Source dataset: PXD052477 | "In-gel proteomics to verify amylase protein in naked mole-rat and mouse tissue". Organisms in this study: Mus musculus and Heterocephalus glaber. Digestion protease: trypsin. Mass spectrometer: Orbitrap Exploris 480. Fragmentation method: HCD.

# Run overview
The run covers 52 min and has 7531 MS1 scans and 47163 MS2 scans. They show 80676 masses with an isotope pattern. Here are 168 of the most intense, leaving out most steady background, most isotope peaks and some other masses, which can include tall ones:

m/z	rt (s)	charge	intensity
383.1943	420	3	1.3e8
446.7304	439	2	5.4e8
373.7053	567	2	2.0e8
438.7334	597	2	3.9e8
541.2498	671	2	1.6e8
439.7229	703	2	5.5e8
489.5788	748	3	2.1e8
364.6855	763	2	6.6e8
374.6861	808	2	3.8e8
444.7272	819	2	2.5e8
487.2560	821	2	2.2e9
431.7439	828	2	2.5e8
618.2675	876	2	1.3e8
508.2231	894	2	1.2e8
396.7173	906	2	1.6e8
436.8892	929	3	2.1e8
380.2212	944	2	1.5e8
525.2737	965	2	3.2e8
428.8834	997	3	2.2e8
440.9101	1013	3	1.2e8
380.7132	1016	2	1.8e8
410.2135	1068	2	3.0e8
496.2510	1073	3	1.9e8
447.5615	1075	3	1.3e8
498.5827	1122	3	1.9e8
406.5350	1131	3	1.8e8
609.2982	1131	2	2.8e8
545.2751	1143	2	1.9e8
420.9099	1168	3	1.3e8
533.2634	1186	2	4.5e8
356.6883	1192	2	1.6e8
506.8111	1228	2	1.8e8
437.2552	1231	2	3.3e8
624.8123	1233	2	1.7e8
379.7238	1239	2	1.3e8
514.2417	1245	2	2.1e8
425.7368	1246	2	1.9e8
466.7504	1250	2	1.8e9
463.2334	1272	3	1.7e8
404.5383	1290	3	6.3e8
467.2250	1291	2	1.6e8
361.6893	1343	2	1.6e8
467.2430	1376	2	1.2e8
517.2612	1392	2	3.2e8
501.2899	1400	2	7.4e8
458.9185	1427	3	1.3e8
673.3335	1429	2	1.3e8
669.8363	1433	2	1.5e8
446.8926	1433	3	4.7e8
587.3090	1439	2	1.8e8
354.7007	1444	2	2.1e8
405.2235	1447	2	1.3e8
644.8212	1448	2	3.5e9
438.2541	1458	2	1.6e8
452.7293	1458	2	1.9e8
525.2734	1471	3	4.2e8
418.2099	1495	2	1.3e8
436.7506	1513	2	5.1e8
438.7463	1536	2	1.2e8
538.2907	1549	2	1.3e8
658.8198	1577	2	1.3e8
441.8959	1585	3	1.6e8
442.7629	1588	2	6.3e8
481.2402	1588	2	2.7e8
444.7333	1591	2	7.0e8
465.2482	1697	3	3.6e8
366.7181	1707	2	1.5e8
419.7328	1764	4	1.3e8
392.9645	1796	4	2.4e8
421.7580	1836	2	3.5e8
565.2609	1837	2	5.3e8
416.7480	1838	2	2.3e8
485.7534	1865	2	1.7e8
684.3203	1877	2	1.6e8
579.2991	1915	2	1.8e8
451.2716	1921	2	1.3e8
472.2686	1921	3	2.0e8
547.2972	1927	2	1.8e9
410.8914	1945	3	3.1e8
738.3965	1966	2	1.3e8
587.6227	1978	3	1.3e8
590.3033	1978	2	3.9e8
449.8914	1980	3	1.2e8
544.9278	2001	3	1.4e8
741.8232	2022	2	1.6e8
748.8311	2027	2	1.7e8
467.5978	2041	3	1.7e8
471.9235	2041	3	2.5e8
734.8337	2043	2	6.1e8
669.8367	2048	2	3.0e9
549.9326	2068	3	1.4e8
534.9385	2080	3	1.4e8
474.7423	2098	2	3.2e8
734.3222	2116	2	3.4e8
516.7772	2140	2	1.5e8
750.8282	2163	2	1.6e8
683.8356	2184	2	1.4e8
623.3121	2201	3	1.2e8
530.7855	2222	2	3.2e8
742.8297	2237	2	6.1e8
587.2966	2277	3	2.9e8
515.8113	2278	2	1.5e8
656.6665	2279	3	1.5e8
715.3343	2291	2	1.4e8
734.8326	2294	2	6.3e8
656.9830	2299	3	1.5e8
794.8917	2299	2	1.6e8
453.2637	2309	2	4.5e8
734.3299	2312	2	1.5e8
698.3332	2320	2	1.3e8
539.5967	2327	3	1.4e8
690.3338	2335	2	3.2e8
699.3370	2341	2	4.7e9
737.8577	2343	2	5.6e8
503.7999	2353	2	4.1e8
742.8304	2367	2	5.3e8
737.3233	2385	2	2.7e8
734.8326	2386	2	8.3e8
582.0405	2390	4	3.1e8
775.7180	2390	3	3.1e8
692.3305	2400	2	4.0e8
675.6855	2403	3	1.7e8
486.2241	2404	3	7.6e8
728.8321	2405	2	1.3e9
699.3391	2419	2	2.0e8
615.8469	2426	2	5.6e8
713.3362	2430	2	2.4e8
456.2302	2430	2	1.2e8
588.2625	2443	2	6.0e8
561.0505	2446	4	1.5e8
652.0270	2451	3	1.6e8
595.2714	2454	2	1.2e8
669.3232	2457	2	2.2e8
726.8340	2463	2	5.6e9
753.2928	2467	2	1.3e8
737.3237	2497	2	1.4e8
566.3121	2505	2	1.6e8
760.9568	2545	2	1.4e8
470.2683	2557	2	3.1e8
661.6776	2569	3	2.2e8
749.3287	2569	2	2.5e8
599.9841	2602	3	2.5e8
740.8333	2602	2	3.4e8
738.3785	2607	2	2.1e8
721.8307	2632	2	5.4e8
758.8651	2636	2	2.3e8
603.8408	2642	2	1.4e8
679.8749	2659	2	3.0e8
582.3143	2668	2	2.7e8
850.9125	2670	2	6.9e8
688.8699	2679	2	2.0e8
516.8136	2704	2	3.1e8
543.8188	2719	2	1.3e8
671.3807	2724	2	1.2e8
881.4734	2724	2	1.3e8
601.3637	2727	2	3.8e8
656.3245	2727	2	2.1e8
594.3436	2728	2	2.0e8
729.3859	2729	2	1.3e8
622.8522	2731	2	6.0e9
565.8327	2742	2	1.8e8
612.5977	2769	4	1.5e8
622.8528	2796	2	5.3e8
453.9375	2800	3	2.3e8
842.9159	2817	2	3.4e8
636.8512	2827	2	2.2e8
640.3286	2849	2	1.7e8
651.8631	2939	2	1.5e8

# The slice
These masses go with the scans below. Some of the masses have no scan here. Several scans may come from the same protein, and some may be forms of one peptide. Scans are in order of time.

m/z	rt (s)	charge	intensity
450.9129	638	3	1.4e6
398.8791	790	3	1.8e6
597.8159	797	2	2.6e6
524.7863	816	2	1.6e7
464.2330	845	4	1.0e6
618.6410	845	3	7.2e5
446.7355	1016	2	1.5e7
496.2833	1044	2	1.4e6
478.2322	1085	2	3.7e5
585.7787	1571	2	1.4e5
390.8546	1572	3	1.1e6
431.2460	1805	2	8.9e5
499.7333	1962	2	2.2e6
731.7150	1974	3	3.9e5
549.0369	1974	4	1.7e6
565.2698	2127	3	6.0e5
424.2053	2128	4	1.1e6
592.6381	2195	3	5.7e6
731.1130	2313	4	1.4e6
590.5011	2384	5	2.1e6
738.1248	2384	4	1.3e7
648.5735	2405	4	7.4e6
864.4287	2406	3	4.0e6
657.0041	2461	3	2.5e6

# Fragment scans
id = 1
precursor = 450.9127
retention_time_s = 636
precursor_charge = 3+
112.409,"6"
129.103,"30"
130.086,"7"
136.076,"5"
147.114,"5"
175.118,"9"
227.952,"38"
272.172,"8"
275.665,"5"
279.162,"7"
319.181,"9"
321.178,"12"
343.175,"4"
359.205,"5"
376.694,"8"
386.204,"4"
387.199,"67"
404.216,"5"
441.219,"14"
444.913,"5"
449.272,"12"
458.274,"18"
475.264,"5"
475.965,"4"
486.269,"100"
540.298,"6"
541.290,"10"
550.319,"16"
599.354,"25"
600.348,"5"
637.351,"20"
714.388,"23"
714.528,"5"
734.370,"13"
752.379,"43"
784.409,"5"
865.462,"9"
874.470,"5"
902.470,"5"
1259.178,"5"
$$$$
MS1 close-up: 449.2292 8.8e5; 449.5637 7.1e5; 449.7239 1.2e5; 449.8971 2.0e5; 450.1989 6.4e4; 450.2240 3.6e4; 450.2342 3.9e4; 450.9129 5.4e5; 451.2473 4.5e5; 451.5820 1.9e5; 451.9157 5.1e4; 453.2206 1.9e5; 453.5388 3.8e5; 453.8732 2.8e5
Likeliest peptide: RTEVLDSTKSSK 99%
Protein: Cytochrome b-c1 complex subunit Rieske, mitochondrial (UQCRFS1, G5BL47, Heterocephalus glaber)
Labelled peaks: y1-H2O (129.103), y1-NH3 (130.086), y1 (147.114), y5 2+ (275.665), y6 2+ (319.181), y3 (321.178), a3 (359.205), y7 2+ (376.694), b3 (387.199), int. STKS (404.216), parent-H2O 3+ (444.913), y4 (449.272), a4 (458.274), b4 (486.269), y5 (550.319), b5 (599.354), y6 (637.351), b6 (714.388), y7-H2O (734.370), y7 (752.379), y8 (865.462), a8 (874.470), b8 (902.470)

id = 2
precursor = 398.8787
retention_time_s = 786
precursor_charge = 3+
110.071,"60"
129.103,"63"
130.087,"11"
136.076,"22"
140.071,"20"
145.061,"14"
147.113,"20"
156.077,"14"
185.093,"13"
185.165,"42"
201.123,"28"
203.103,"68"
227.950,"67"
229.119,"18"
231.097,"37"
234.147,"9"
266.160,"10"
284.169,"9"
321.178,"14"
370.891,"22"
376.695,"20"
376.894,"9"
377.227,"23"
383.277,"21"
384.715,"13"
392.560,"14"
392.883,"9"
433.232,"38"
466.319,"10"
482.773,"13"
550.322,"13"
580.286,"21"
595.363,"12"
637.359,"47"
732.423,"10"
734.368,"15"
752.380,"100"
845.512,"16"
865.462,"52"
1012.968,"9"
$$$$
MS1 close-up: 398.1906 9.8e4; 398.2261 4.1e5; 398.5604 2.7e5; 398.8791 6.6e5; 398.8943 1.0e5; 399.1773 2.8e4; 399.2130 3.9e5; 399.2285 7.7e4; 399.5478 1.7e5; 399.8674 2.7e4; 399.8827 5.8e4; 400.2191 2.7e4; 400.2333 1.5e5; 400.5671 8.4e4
Compared with scan 1, the neutral mass is about 156.10 Da lighter. The peaks in common include that scan's y1, y3, y5, y6, y7, y7 2+ and y8. Shifted by that mass: that scan's b3 to 231.097 (b2 here).
Likeliest peptide: TEVLDSTKSSK 99%
Protein: Cytochrome b-c1 complex subunit Rieske, mitochondrial (UQCRFS1, G5BL47, Heterocephalus glaber)
Labelled peaks: y1-H2O (129.103), y1-NH3 (130.087), y1 (147.113), int. EV-CO (201.123), a2 (203.103), int. EV (229.119), b2 (231.097), y2 (234.147), y3 (321.178), y7 2+ (376.695), y8 2+ (433.232), y9 2+ (482.773), y5 (550.322), y6 (637.359), y7-H2O (734.368), y7 (752.380), y8 (865.462)

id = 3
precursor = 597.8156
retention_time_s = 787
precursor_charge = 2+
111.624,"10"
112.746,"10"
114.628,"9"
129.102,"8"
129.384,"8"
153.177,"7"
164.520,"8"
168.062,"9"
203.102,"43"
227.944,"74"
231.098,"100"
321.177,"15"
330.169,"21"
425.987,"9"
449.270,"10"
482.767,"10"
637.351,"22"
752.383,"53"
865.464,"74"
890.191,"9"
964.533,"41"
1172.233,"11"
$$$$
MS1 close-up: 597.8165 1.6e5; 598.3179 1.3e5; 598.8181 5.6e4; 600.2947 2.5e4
Same neutral mass as scan 2, at another charge and at about the same time. Recurring here: that scan's b2, y3, y6, y7, y8 and y9 2+.
Likeliest peptide: TEVLDSTKSSK 99%
Protein: Cytochrome b-c1 complex subunit Rieske, mitochondrial (UQCRFS1, G5BL47, Heterocephalus glaber)
Labelled peaks: y1-H2O (129.102), a2 (203.102), b2 (231.098), y3 (321.177), b3 (330.169), y4 (449.270), y9 2+ (482.767), y6 (637.351), y7 (752.383), y8 (865.464), y9 (964.533)

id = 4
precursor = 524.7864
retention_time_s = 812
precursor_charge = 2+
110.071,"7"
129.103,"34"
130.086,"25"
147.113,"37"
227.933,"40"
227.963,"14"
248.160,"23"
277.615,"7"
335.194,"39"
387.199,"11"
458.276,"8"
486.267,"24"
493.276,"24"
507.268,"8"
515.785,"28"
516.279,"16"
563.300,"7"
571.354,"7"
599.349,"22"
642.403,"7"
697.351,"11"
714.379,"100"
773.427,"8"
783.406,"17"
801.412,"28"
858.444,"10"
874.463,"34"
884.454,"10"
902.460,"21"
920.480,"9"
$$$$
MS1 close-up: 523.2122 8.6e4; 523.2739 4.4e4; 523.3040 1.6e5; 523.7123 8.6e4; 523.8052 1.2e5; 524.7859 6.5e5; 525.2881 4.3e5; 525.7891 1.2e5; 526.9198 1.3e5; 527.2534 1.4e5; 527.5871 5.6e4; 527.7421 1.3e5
Against scan 1, this peptide measures about 302.16 Da lighter. Recurring here: scan 1's b3, b4, b5, b6, b8 and y1. Moved by the same mass: scan 1's y5 to 248.160 (y2 here), y6 to 335.194 (y3 here), y8 to 563.300 (y5 here).
Likeliest peptide: RTEVLDSTK 99%
Protein: Cytochrome b-c1 complex subunit Rieske, mitochondrial (UQCRFS1, G5BL47, Heterocephalus glaber)
Labelled peaks: y1-H2O (129.103), y1-NH3 (130.086), y1 (147.113), y2 (248.160), y3 (335.194), b3 (387.199), a4 (458.276), b4 (486.267), parent-H2O 2+ (515.785), parent-NH3 2+ (516.279), y5 (563.300), a5 (571.354), b5 (599.349), b6-NH3 (697.351), b6 (714.379), b7-H2O (783.406), b7 (801.412), a8 (874.463), b8-H2O (884.454), b8 (902.460)

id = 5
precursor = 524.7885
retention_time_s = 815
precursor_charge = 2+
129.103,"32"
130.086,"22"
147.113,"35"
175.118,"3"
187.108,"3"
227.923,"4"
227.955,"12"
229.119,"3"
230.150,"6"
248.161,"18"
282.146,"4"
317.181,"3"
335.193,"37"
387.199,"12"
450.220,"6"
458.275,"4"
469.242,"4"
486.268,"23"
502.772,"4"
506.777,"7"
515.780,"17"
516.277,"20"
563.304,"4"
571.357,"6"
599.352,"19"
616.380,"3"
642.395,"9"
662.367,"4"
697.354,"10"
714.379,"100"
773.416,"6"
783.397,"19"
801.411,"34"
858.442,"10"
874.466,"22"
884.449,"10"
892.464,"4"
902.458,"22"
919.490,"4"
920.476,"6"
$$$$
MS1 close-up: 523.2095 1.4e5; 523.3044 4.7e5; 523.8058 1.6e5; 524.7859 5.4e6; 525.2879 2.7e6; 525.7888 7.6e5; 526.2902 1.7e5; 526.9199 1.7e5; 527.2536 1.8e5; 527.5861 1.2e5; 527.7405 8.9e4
The same precursor as scan 4 and at about the same time. Shared peaks include scan 4's b5, b6, b7, b8, y1, y2, y3 and y5.
Likeliest peptide: RTEVLDSTK 99%
Protein: Cytochrome b-c1 complex subunit Rieske, mitochondrial (UQCRFS1, G5BL47, Heterocephalus glaber)
Labelled peaks: y1-H2O (129.103), y1-NH3 (130.086), y1 (147.113), int. EV (229.119), y2-H2O (230.150), y2 (248.161), y3-H2O (317.181), y3 (335.193), b3 (387.199), y4 (450.220), a4 (458.275), b4-NH3 (469.242), b4 (486.268), parent-H2O 2+ (515.780), parent-NH3 2+ (516.277), y5 (563.304), a5 (571.357), b5 (599.352), y6 (662.367), b6-NH3 (697.354), b6 (714.379), a7 (773.416), b7-H2O (783.397), b7 (801.411), a8 (874.466), b8-H2O (884.449), y8 (892.464), b8 (902.458)

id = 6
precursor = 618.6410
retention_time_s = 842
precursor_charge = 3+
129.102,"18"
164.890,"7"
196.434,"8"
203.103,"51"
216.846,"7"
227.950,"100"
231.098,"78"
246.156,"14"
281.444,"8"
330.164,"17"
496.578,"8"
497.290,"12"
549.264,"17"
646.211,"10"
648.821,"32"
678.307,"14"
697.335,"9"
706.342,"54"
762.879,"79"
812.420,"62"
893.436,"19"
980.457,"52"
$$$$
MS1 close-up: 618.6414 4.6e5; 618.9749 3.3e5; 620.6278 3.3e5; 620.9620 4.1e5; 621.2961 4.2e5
Relative to scan 3, the neutral mass is about 659.28 Da heavier. The peaks in common include scan 3's b2 and b3. Moved by the same mass, divided by the ion's charge: scan 3's y3 to 980.457 (y9 here), y9 2+ to 812.420 (y15 2+ here).
Likeliest peptide: TEVLDSTKSSKESSEAR 99%
Protein: Cytochrome b-c1 complex subunit Rieske, mitochondrial (UQCRFS1, G5BL47, Heterocephalus glaber)
Labelled peaks: a2 (203.103), b2 (231.098), y2 (246.156), b3 (330.164), y5 (549.264), y12 2+ (648.821), y6 (678.307), y13-H2O 2+ (697.335), y13 2+ (706.342), y14 2+ (762.879), y15 2+ (812.420), y8 (893.436), y9 (980.457)

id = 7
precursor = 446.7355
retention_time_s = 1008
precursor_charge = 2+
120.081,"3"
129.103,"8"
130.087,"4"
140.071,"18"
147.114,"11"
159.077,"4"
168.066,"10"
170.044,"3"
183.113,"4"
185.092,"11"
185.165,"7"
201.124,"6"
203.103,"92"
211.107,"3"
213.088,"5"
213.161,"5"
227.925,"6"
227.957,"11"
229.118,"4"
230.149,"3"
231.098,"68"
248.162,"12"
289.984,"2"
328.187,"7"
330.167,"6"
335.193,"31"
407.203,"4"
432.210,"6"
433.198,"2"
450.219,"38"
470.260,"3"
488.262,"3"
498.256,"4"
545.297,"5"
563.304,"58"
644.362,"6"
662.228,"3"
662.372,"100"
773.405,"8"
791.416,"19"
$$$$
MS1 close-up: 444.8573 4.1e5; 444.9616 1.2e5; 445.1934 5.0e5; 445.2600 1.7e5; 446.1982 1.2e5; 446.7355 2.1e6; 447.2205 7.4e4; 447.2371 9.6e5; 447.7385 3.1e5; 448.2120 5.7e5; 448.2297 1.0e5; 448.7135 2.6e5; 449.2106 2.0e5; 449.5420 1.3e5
Against scan 4, the neutral mass is about 156.10 Da lighter. The peaks in common include scan 4's y1, y2, y3 and y5. Moved by the same mass: scan 4's b3 to 231.098 (b2 here), b4 to 330.167 (b3 here).
Likeliest peptide: TEVLDSTK 99%
Protein: Cytochrome b-c1 complex subunit Rieske, mitochondrial (UQCRFS1, G5BL47, Heterocephalus glaber)
Labelled peaks: y1-H2O (129.103), y1-NH3 (130.087), y1 (147.114), int. VL-CO (185.165), int. EV-CO (201.124), a2 (203.103), int. EV-H2O (211.107), b2-H2O (213.088), int. VL (213.161), int. EV (229.118), y2-H2O (230.149), b2 (231.098), y2 (248.162), int. VLD (328.187), b3 (330.167), y3 (335.193), y4-H2O (432.210), y4-NH3 (433.198), y4 (450.219), y5-H2O (545.297), y5 (563.304), y6-H2O (644.362), y6 (662.372), y7-H2O (773.405), y7 (791.416)

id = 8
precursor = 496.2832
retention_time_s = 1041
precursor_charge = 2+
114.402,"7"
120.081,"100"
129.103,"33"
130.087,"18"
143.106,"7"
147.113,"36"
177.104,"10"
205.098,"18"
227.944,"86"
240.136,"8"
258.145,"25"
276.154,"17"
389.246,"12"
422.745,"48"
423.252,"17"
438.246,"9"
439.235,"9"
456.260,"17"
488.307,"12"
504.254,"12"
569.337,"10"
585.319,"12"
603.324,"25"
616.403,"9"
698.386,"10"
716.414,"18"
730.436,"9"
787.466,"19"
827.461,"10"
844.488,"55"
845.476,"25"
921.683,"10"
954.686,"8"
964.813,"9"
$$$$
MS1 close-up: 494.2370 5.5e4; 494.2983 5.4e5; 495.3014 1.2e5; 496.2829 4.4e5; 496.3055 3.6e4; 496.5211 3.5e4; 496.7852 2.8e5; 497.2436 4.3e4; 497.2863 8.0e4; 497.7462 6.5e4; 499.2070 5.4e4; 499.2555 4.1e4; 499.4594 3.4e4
Likeliest peptide: FGGNKVIEK 99%
Protein: Acetyl-CoA carboxylase 1 (Acaca, Q5SWU9, Mus musculus)
Labelled peaks: immonium F (120.081), y1-H2O (129.103), y1-NH3 (130.087), y1 (147.113), a2 (177.104), b2 (205.098), y2-H2O (258.145), y2 (276.154), y3 (389.246), y8 2+ (422.745), y4 (488.307), b5 (504.254), b6-H2O (585.319), b6 (603.324), y5 (616.403), b7-H2O (698.386), b7 (716.414), y6 (730.436), y7 (787.466), y8-NH3 (827.461), y8 (844.488)

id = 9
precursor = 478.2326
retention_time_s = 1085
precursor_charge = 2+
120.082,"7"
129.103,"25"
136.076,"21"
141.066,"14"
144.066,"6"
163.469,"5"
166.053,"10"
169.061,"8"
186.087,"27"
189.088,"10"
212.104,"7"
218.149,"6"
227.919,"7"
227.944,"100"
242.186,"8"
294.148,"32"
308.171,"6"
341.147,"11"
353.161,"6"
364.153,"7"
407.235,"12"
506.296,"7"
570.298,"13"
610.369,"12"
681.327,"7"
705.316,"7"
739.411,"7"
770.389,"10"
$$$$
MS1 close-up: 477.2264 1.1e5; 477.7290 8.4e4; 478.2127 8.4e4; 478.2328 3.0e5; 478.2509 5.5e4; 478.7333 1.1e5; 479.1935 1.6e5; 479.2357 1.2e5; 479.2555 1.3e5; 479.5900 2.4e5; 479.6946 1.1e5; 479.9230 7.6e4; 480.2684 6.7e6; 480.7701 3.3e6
Likeliest peptide: ANAEYIKM[+15.9949] 99%
Protein: Acetyl-CoA carboxylase 1 (Acaca, Q5SWU9, Mus musculus) (or a close relative)
Labelled peaks: immonium Y (136.076), y1 (166.053), b2-NH3 (169.061), b2 (186.087), y2 (294.148), int. AEY (364.153), y3 (407.235), y4-CH4SO (506.296), y4 (570.298), y5-H2O (681.327), y6 (770.389)

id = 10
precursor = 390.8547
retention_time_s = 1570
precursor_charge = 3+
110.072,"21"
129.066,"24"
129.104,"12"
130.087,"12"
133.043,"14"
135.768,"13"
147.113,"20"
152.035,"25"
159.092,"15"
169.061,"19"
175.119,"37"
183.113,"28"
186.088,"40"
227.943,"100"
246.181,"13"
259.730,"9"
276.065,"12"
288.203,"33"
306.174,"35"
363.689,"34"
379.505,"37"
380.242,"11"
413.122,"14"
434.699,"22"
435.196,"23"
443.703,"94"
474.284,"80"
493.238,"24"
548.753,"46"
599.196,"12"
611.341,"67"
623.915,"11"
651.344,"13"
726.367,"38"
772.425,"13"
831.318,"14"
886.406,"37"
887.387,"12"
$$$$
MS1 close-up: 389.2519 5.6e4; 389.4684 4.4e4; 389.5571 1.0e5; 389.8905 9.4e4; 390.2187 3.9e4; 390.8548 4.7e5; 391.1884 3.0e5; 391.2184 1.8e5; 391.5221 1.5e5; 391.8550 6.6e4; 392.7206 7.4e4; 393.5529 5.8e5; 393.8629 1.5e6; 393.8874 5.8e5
Likeliest peptide: GQVC[+57.0215]DHWIR 99%
Protein: Neutrophil gelatinase-associated lipocalin-like (LOC101711038, A0AAX6PDD1, Heterocephalus glaber)
Labelled peaks: immonium H (110.072), immonium C(cam) (133.043), immonium W (159.092), b2-NH3 (169.061), y1 (175.119), b2 (186.088), int. C[+57.0215]D (276.065), y2 (288.203), y4 2+ (306.174), y5 2+ (363.689), int. C[+57.0215]DH (413.122), y6-H2O 2+ (434.699), y6-NH3 2+ (435.196), y6 2+ (443.703), y3 (474.284), y7 2+ (493.238), y8-NH3 2+ (548.753), y4 (611.341), y5 (726.367), y6 (886.406)

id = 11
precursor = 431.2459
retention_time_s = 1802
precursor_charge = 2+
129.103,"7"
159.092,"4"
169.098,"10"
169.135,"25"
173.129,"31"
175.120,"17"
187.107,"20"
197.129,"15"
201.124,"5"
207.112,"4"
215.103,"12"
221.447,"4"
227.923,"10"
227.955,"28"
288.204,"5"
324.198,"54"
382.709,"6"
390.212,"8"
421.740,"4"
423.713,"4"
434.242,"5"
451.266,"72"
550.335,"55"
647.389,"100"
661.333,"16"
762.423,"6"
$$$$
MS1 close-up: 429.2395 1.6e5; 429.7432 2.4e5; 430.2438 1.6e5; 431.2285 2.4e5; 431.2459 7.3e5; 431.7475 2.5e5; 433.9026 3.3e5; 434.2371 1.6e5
Likeliest peptide: VDPVYIR 99%
Protein: Acetyl-CoA carboxylase 1 (Acaca, Q5SWU9, Mus musculus)
Labelled peaks: int. PV-CO (169.135), y1 (175.120), a2 (187.107), int. PV (197.129), b2 (215.103), y2 (288.204), y5 2+ (324.198), y3-NH3 (434.242), y3 (451.266), y4 (550.335), y5 (647.389), y6 (762.423)

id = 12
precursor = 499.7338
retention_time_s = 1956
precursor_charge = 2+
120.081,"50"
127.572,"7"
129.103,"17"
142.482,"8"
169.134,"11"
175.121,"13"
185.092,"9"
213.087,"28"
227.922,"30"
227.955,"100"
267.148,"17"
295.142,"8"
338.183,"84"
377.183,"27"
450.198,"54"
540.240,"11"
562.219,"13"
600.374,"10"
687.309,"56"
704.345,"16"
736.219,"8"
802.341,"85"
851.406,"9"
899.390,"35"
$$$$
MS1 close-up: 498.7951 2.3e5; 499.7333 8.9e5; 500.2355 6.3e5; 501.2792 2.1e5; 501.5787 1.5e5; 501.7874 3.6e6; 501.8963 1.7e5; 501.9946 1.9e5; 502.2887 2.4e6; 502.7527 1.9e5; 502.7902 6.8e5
Likeliest peptide: VPDFSDYR 99%
Protein: Cytochrome b-c1 complex subunit Rieske, mitochondrial (UQCRFS1, G5BL47, Heterocephalus glaber)
Labelled peaks: immonium F (120.081), a2 (169.134), y1 (175.121), int. PD-CO (185.092), int. PD (213.087), y2 (338.183), y7 2+ (450.198), y4 (540.240), int. PDFSD (562.219), y5 (687.309), y6 (802.341), y7 (899.390)

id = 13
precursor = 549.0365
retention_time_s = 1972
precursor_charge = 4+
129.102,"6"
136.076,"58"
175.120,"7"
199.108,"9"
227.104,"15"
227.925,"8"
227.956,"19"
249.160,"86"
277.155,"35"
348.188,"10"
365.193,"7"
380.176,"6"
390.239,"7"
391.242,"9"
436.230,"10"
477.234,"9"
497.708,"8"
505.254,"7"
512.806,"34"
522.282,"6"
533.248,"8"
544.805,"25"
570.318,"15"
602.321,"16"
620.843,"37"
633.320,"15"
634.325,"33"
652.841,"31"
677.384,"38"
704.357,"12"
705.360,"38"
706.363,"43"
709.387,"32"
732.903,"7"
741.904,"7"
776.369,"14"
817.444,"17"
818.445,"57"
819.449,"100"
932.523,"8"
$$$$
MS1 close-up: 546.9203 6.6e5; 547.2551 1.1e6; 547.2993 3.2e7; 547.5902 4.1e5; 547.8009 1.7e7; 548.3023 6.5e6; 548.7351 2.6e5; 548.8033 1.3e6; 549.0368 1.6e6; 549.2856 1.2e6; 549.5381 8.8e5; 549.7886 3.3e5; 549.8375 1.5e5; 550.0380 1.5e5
Likeliest peptide: IHNANPELTDGQIQAM[+15.9949]LRR 90%
Protein: Acetyl-CoA carboxylase 1 (Acaca, Q5SWU9, Mus musculus)
Labelled peaks: y1 (175.120), b3 (365.193), b7-NH3 2+ (380.176), b4 (436.230), y9-CH4SO 2+ (512.806), b5-NH3 (533.248), y9 2+ (544.805), y10-CH4SO 2+ (570.318), y10 2+ (602.321), y11-CH4SO 2+ (620.843), y11 2+ (652.841), y12-CH4SO 2+ (677.384), y12 2+ (709.387), b7 (776.369)

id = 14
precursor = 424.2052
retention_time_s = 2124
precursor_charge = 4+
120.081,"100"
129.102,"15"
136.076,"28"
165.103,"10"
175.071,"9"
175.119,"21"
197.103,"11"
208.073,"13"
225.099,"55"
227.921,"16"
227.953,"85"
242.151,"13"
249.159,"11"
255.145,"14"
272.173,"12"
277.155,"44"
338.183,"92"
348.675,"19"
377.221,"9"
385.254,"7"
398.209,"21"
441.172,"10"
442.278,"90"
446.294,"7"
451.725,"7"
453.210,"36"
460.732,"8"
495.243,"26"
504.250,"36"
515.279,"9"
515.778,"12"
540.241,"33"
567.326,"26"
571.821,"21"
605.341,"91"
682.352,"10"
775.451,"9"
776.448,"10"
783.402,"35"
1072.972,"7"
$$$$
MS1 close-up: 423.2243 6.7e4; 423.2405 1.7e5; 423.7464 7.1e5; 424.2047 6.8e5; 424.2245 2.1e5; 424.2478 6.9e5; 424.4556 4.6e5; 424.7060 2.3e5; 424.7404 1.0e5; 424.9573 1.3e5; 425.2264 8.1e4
Likeliest peptide: SHTDVRVPDFSDYR 99%
Protein: Cytochrome b-c1 complex subunit Rieske, mitochondrial (UQCRFS1, G5BL47, Heterocephalus glaber)
Labelled peaks: immonium F (120.081), immonium Y (136.076), y1 (175.119), a2 (197.103), b2 (225.099), y2 (338.183), b6 2+ (348.675), b7 2+ (398.209), b4 (441.172), y3 (453.210), b9-H2O 2+ (495.243), b9 2+ (504.250), b5 (540.241)

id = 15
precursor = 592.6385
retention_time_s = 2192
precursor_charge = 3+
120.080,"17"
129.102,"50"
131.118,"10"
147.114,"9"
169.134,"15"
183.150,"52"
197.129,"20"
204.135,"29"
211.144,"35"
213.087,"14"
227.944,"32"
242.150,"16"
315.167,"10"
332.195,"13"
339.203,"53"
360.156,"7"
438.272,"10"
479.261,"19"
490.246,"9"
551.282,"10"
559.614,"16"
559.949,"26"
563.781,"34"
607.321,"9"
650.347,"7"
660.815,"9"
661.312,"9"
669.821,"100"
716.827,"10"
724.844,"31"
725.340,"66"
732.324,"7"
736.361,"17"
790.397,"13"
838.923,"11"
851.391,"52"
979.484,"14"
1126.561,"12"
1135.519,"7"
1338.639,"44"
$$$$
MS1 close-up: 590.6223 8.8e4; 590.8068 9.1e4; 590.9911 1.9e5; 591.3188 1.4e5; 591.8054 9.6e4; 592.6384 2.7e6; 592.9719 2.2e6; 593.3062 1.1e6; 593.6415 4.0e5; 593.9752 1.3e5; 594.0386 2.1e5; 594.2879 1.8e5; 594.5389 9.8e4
Likeliest peptide: VPLQPDFKDEQFQGK 99%
Protein: Neutrophil gelatinase-associated lipocalin-like (LOC101711038, A0AAX6PDD1, Heterocephalus glaber)
Labelled peaks: immonium F (120.080), y1-H2O (129.102), y1 (147.114), a2 (169.134), int. PL-CO (183.150), b2 (197.129), y2 (204.135), int. PL (211.144), int. PD (213.087), int. LQ (242.150), y3-NH3 (315.167), y3 (332.195), int. PLQ (339.203), int. PDF (360.156), b4 (438.272), y4 (479.261), y8 2+ (490.246), int. PLQPD (551.282), y14 3+ (559.614), y14 3+ isotope (559.949), y9 2+ (563.781), y5 (607.321), b6 (650.347), y11-H2O 2+ (660.815), y11-NH3 2+ (661.312), y11 2+ (669.821), y12-H2O 2+ (724.844), y12-NH3 2+ (725.340), int. PDFKDE (732.324), y6 (736.361), y13 2+ (790.397), y14 2+ (838.923), y7 (851.391), y8 (979.484), y9 (1126.561), y11 (1338.639)

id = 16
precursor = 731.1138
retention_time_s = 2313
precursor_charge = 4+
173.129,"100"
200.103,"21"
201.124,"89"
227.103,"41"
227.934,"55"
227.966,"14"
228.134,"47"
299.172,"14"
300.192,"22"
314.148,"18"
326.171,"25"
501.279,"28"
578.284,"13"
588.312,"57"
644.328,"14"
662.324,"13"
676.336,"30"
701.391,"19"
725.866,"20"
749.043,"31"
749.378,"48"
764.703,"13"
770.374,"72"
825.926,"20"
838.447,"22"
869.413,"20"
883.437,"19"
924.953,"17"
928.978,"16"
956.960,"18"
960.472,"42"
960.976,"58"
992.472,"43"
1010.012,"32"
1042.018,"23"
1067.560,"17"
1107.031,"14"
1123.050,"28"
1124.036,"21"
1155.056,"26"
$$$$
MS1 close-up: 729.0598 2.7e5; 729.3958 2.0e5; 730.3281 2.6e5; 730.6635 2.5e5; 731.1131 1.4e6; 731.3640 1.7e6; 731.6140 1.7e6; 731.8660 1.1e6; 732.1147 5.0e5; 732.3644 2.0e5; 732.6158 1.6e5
Likeliest peptide: SLVQANPEVAM[+15.9949]DSIVHM[+15.9949]TQHISPTQR 99%
Protein: Acetyl-CoA carboxylase 1 (Acaca, Q5SWU9, Mus musculus)
Labelled peaks: a2 (173.129), int. QA (200.103), b2 (201.124), int. PE (227.103), int. VQ (228.134), int. VQA (299.172), b3 (300.192), int. QAN (314.148), int. PEV (326.171), y4 (501.279), y5 (588.312), y11-CH4SO 2+ (644.328), y11 2+ (676.336), y6 (701.391), y12 2+ (725.866), y20 3+ (770.374), y14 2+ (825.926), y7 (838.447), y15 2+ (883.437), y16-CH4SO 2+ (924.953), y16 2+ (956.960), y17-CH4SO 2+ (960.472), y17-CH4SO 2+ isotope (960.976), y17 2+ (992.472), y18-CH4SO 2+ (1010.012), y18 2+ (1042.018), y9 (1067.560), y20-CH4SO 2+ (1123.050), y20 2+ (1155.056)

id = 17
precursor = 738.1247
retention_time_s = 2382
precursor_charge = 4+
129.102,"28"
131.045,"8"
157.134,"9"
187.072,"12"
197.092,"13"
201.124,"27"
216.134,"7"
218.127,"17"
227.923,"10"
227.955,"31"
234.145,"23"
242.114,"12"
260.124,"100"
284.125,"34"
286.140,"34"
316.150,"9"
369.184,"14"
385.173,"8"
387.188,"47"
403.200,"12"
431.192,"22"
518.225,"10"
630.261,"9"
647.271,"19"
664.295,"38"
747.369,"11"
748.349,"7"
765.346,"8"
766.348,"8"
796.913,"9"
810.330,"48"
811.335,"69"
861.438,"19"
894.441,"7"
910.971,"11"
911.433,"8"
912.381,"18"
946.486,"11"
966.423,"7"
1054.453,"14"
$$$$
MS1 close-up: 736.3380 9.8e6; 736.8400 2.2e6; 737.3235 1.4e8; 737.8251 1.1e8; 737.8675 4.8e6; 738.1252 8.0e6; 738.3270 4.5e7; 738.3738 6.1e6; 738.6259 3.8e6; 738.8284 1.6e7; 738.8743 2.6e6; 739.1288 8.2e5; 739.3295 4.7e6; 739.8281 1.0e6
Likeliest peptide: TQKEIEQEAAVEVSQLRDPQHDLER picked at isotope +1 90%
Protein: Cytochrome b-c1 complex subunit Rieske, mitochondrial (UQCRFS1, G5BL47, Heterocephalus glaber)
Labelled peaks: y12 2+ (747.369), y13 2+ (796.913), y14 2+ (861.438), y7 (894.441), y15 2+ (910.971), y16 2+ (946.486)

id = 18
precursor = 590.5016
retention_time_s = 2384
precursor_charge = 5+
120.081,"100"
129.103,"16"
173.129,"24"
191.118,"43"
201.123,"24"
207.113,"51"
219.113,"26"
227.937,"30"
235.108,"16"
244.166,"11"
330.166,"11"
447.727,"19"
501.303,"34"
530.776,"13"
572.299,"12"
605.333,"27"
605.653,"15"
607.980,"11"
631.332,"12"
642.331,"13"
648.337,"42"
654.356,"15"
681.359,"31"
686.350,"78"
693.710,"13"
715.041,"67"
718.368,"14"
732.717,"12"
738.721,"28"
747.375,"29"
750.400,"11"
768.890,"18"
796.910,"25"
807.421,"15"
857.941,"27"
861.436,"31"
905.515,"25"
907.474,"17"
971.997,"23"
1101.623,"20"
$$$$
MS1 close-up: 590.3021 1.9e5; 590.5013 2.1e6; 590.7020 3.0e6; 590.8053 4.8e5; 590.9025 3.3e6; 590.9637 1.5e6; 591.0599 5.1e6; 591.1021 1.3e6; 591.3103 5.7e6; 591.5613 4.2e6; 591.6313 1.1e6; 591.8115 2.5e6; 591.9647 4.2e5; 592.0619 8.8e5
Likeliest peptide: TQKEIEQEAAVEVSQLRDPQHDLER 60%
Protein: Cytochrome b-c1 complex subunit Rieske, mitochondrial (UQCRFS1, G5BL47, Heterocephalus glaber), if the peptide is right
Labelled peaks: y7 2+ (447.727), y16 3+ (631.332), y12 2+ (747.375), y13 2+ (796.910), y14 2+ (861.436)

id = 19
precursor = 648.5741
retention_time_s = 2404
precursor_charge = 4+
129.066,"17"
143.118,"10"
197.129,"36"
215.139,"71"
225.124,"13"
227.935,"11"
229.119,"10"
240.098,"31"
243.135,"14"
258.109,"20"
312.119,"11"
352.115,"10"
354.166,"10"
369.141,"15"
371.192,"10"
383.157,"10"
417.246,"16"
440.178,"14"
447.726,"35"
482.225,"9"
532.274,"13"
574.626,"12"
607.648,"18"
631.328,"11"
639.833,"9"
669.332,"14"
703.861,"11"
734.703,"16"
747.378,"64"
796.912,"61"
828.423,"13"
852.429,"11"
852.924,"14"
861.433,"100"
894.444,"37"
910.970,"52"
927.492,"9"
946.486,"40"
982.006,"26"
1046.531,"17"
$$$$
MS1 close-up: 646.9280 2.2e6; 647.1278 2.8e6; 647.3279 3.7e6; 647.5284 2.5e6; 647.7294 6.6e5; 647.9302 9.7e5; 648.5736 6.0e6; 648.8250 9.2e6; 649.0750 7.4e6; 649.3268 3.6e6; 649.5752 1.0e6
Likeliest peptide: EIEQEAAVEVSQLRDPQHDLER 99%
Protein: Cytochrome b-c1 complex subunit Rieske, mitochondrial (UQCRFS1, G5BL47, Heterocephalus glaber)
Labelled peaks: a2 (215.139), b2-H2O (225.124), int. VE (229.119), int. EQ-H2O (240.098), b2 (243.135), int. EQ (258.109), b3-H2O (354.166), int. IEQ (371.192), y3 (417.246), y7 2+ (447.726), b4-H2O (482.225), y4 (532.274), y14 3+ (574.626), y15 3+ (607.648), y16 3+ (631.328), y10 2+ (639.833), y5 (669.332), y11 2+ (703.861), y12 2+ (747.378), y13 2+ (796.912), y14-H2O 2+ (852.429), y14-NH3 2+ (852.924), y14 2+ (861.433), y7 (894.444), y15 2+ (910.970), y16 2+ (946.486), y17 2+ (982.006), y18 2+ (1046.531)

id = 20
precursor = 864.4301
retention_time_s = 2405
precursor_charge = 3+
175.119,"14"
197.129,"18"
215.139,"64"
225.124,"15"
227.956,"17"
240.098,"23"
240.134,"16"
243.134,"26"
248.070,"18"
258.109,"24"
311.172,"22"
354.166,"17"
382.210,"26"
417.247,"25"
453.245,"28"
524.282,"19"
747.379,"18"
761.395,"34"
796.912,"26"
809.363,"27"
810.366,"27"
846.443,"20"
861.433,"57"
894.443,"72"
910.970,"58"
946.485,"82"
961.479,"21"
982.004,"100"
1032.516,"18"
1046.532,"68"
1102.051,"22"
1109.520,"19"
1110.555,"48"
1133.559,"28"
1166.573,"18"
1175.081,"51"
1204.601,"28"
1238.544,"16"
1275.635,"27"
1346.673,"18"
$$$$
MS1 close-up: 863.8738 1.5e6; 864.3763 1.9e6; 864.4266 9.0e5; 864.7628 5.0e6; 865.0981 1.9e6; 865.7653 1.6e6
Same neutral mass as scan 19, in a different charge state and at about the same time. Shared peaks include that scan's y7, y12 2+, y13 2+, y14 2+, y15 2+, y16 2+, y17 2+ and y18 2+.
Likeliest peptide: EIEQEAAVEVSQLRDPQHDLER 99%
Protein: Cytochrome b-c1 complex subunit Rieske, mitochondrial (UQCRFS1, G5BL47, Heterocephalus glaber)
Labelled peaks: y1 (175.119), a2 (215.139), b2-H2O (225.124), int. EQ-H2O (240.098), b2 (243.134), int. EQ (258.109), b3-H2O (354.166), y3 (417.247), y12 2+ (747.379), y13 2+ (796.912), y14 2+ (861.433), y7 (894.443), y15 2+ (910.970), y16 2+ (946.485), y17 2+ (982.004), y18 2+ (1046.532), y19-NH3 2+ (1102.051), y19 2+ (1110.555), y20-NH3 2+ (1166.573), y20 2+ (1175.081)

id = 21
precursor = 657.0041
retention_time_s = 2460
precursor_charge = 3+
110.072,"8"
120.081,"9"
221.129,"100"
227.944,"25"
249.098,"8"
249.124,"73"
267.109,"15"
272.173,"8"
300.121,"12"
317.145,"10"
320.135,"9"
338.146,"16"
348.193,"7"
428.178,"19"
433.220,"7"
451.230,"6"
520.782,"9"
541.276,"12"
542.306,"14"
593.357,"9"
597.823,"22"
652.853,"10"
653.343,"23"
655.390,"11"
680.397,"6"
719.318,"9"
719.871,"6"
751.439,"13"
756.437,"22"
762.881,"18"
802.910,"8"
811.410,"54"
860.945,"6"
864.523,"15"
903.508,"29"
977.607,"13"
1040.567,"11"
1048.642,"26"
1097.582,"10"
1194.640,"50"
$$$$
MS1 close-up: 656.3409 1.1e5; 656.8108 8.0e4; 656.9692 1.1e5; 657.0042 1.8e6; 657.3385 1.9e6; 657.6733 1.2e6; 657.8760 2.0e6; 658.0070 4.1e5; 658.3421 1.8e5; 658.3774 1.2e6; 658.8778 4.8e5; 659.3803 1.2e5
Likeliest peptide: TFVPSDQPGHFTLGNVPR 99%
Protein: Neutrophil gelatinase-associated lipocalin-like (LOC101711038, A0AAX6PDD1, Heterocephalus glaber)
Labelled peaks: immonium H (110.072), immonium F (120.081), a2 (221.129), b2 (249.124), y2 (272.173), int. PSD (300.121), b3 (348.193), int. PSDQ (428.178), y9 2+ (520.782), y15 3+ (541.276), y5 (542.306), y11 2+ (597.823), y12-H2O 2+ (652.853), y12-NH3 2+ (653.343), y6 (655.390), y7 (756.437), y14 2+ (762.881), y15 2+ (811.410), y16 2+ (860.945), y8 (903.508), y9 (1040.567), y10 (1097.582), y11 (1194.640)
Probable co-eluting peptide: EHALLAYTLGVK/2 at m/z 657.88, with b2 (267.109), b3 (338.146), b4 (451.230), y6 (680.397), y7 (751.439), y8 (864.523), y9 (977.607), y10 (1048.642)

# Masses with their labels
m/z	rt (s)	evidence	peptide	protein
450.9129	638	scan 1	RTEVLDSTKSSK	UQCRFS1
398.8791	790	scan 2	TEVLDSTKSSK	UQCRFS1
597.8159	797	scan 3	TEVLDSTKSSK	UQCRFS1
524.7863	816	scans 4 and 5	RTEVLDSTK	UQCRFS1
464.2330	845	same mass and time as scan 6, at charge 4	TEVLDSTKSSKESSEAR	UQCRFS1
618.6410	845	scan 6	TEVLDSTKSSKESSEAR	UQCRFS1
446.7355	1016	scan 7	TEVLDSTK	UQCRFS1
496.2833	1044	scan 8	FGGNKVIEK	Acaca
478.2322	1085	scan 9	ANAEYIKM[+15.9949]	Acaca (or a close relative)
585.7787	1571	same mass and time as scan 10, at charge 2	GQVC[+57.0215]DHWIR	Neutrophil gelatinase-associated lipocalin-like (A0AAX6PDD1)
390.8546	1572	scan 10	GQVC[+57.0215]DHWIR	Neutrophil gelatinase-associated lipocalin-like (A0AAX6PDD1)
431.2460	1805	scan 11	VDPVYIR	Acaca
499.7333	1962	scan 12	VPDFSDYR	UQCRFS1
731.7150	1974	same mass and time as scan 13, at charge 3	IHNANPELTDGQIQAM[+15.9949]LRR	Acaca
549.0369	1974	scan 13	IHNANPELTDGQIQAM[+15.9949]LRR	Acaca
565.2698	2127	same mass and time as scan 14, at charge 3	SHTDVRVPDFSDYR	UQCRFS1
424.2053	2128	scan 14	SHTDVRVPDFSDYR	UQCRFS1
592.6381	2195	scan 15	VPLQPDFKDEQFQGK	Neutrophil gelatinase-associated lipocalin-like (A0AAX6PDD1)
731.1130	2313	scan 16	SLVQANPEVAM[+15.9949]DSIVHM[+15.9949]TQHISPTQR	Acaca
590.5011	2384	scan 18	TQKEIEQEAAVEVSQLRDPQHDLER (uncertain)	UQCRFS1, if the peptide is right
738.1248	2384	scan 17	TQKEIEQEAAVEVSQLRDPQHDLER picked at isotope +1	UQCRFS1
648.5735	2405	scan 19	EIEQEAAVEVSQLRDPQHDLER	UQCRFS1
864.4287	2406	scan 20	EIEQEAAVEVSQLRDPQHDLER	UQCRFS1
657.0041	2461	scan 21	TFVPSDQPGHFTLGNVPR	Neutrophil gelatinase-associated lipocalin-like (A0AAX6PDD1)

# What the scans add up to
- Scans 1, 2, 3, 4, 5, 6, 7, 12, 14, 17, 19 and 20: 9 peptides of Cytochrome b-c1 complex subunit Rieske, mitochondrial (UQCRFS1, G5BL47, Heterocephalus glaber). These scans cover residues 79-110 and 180-204 of its 274 residues. Scan 18 may belong here too.
- Scans 8, 9, 11, 13 and 16: 5 peptides of Acetyl-CoA carboxylase 1 (Acaca, Q5SWU9, Mus musculus). These scans cover residues 111-119, 163-170, 2139-2145, 2231-2249 and 2305-2330 of its 2345 residues. 1 of the peptides could also come from a close relative.
- Scans 10, 15 and 21: 3 peptides of Neutrophil gelatinase-associated lipocalin-like (LOC101711038, A0AAX6PDD1, Heterocephalus glaber). These scans cover residues 36-50 and 93-119 of its 198 residues.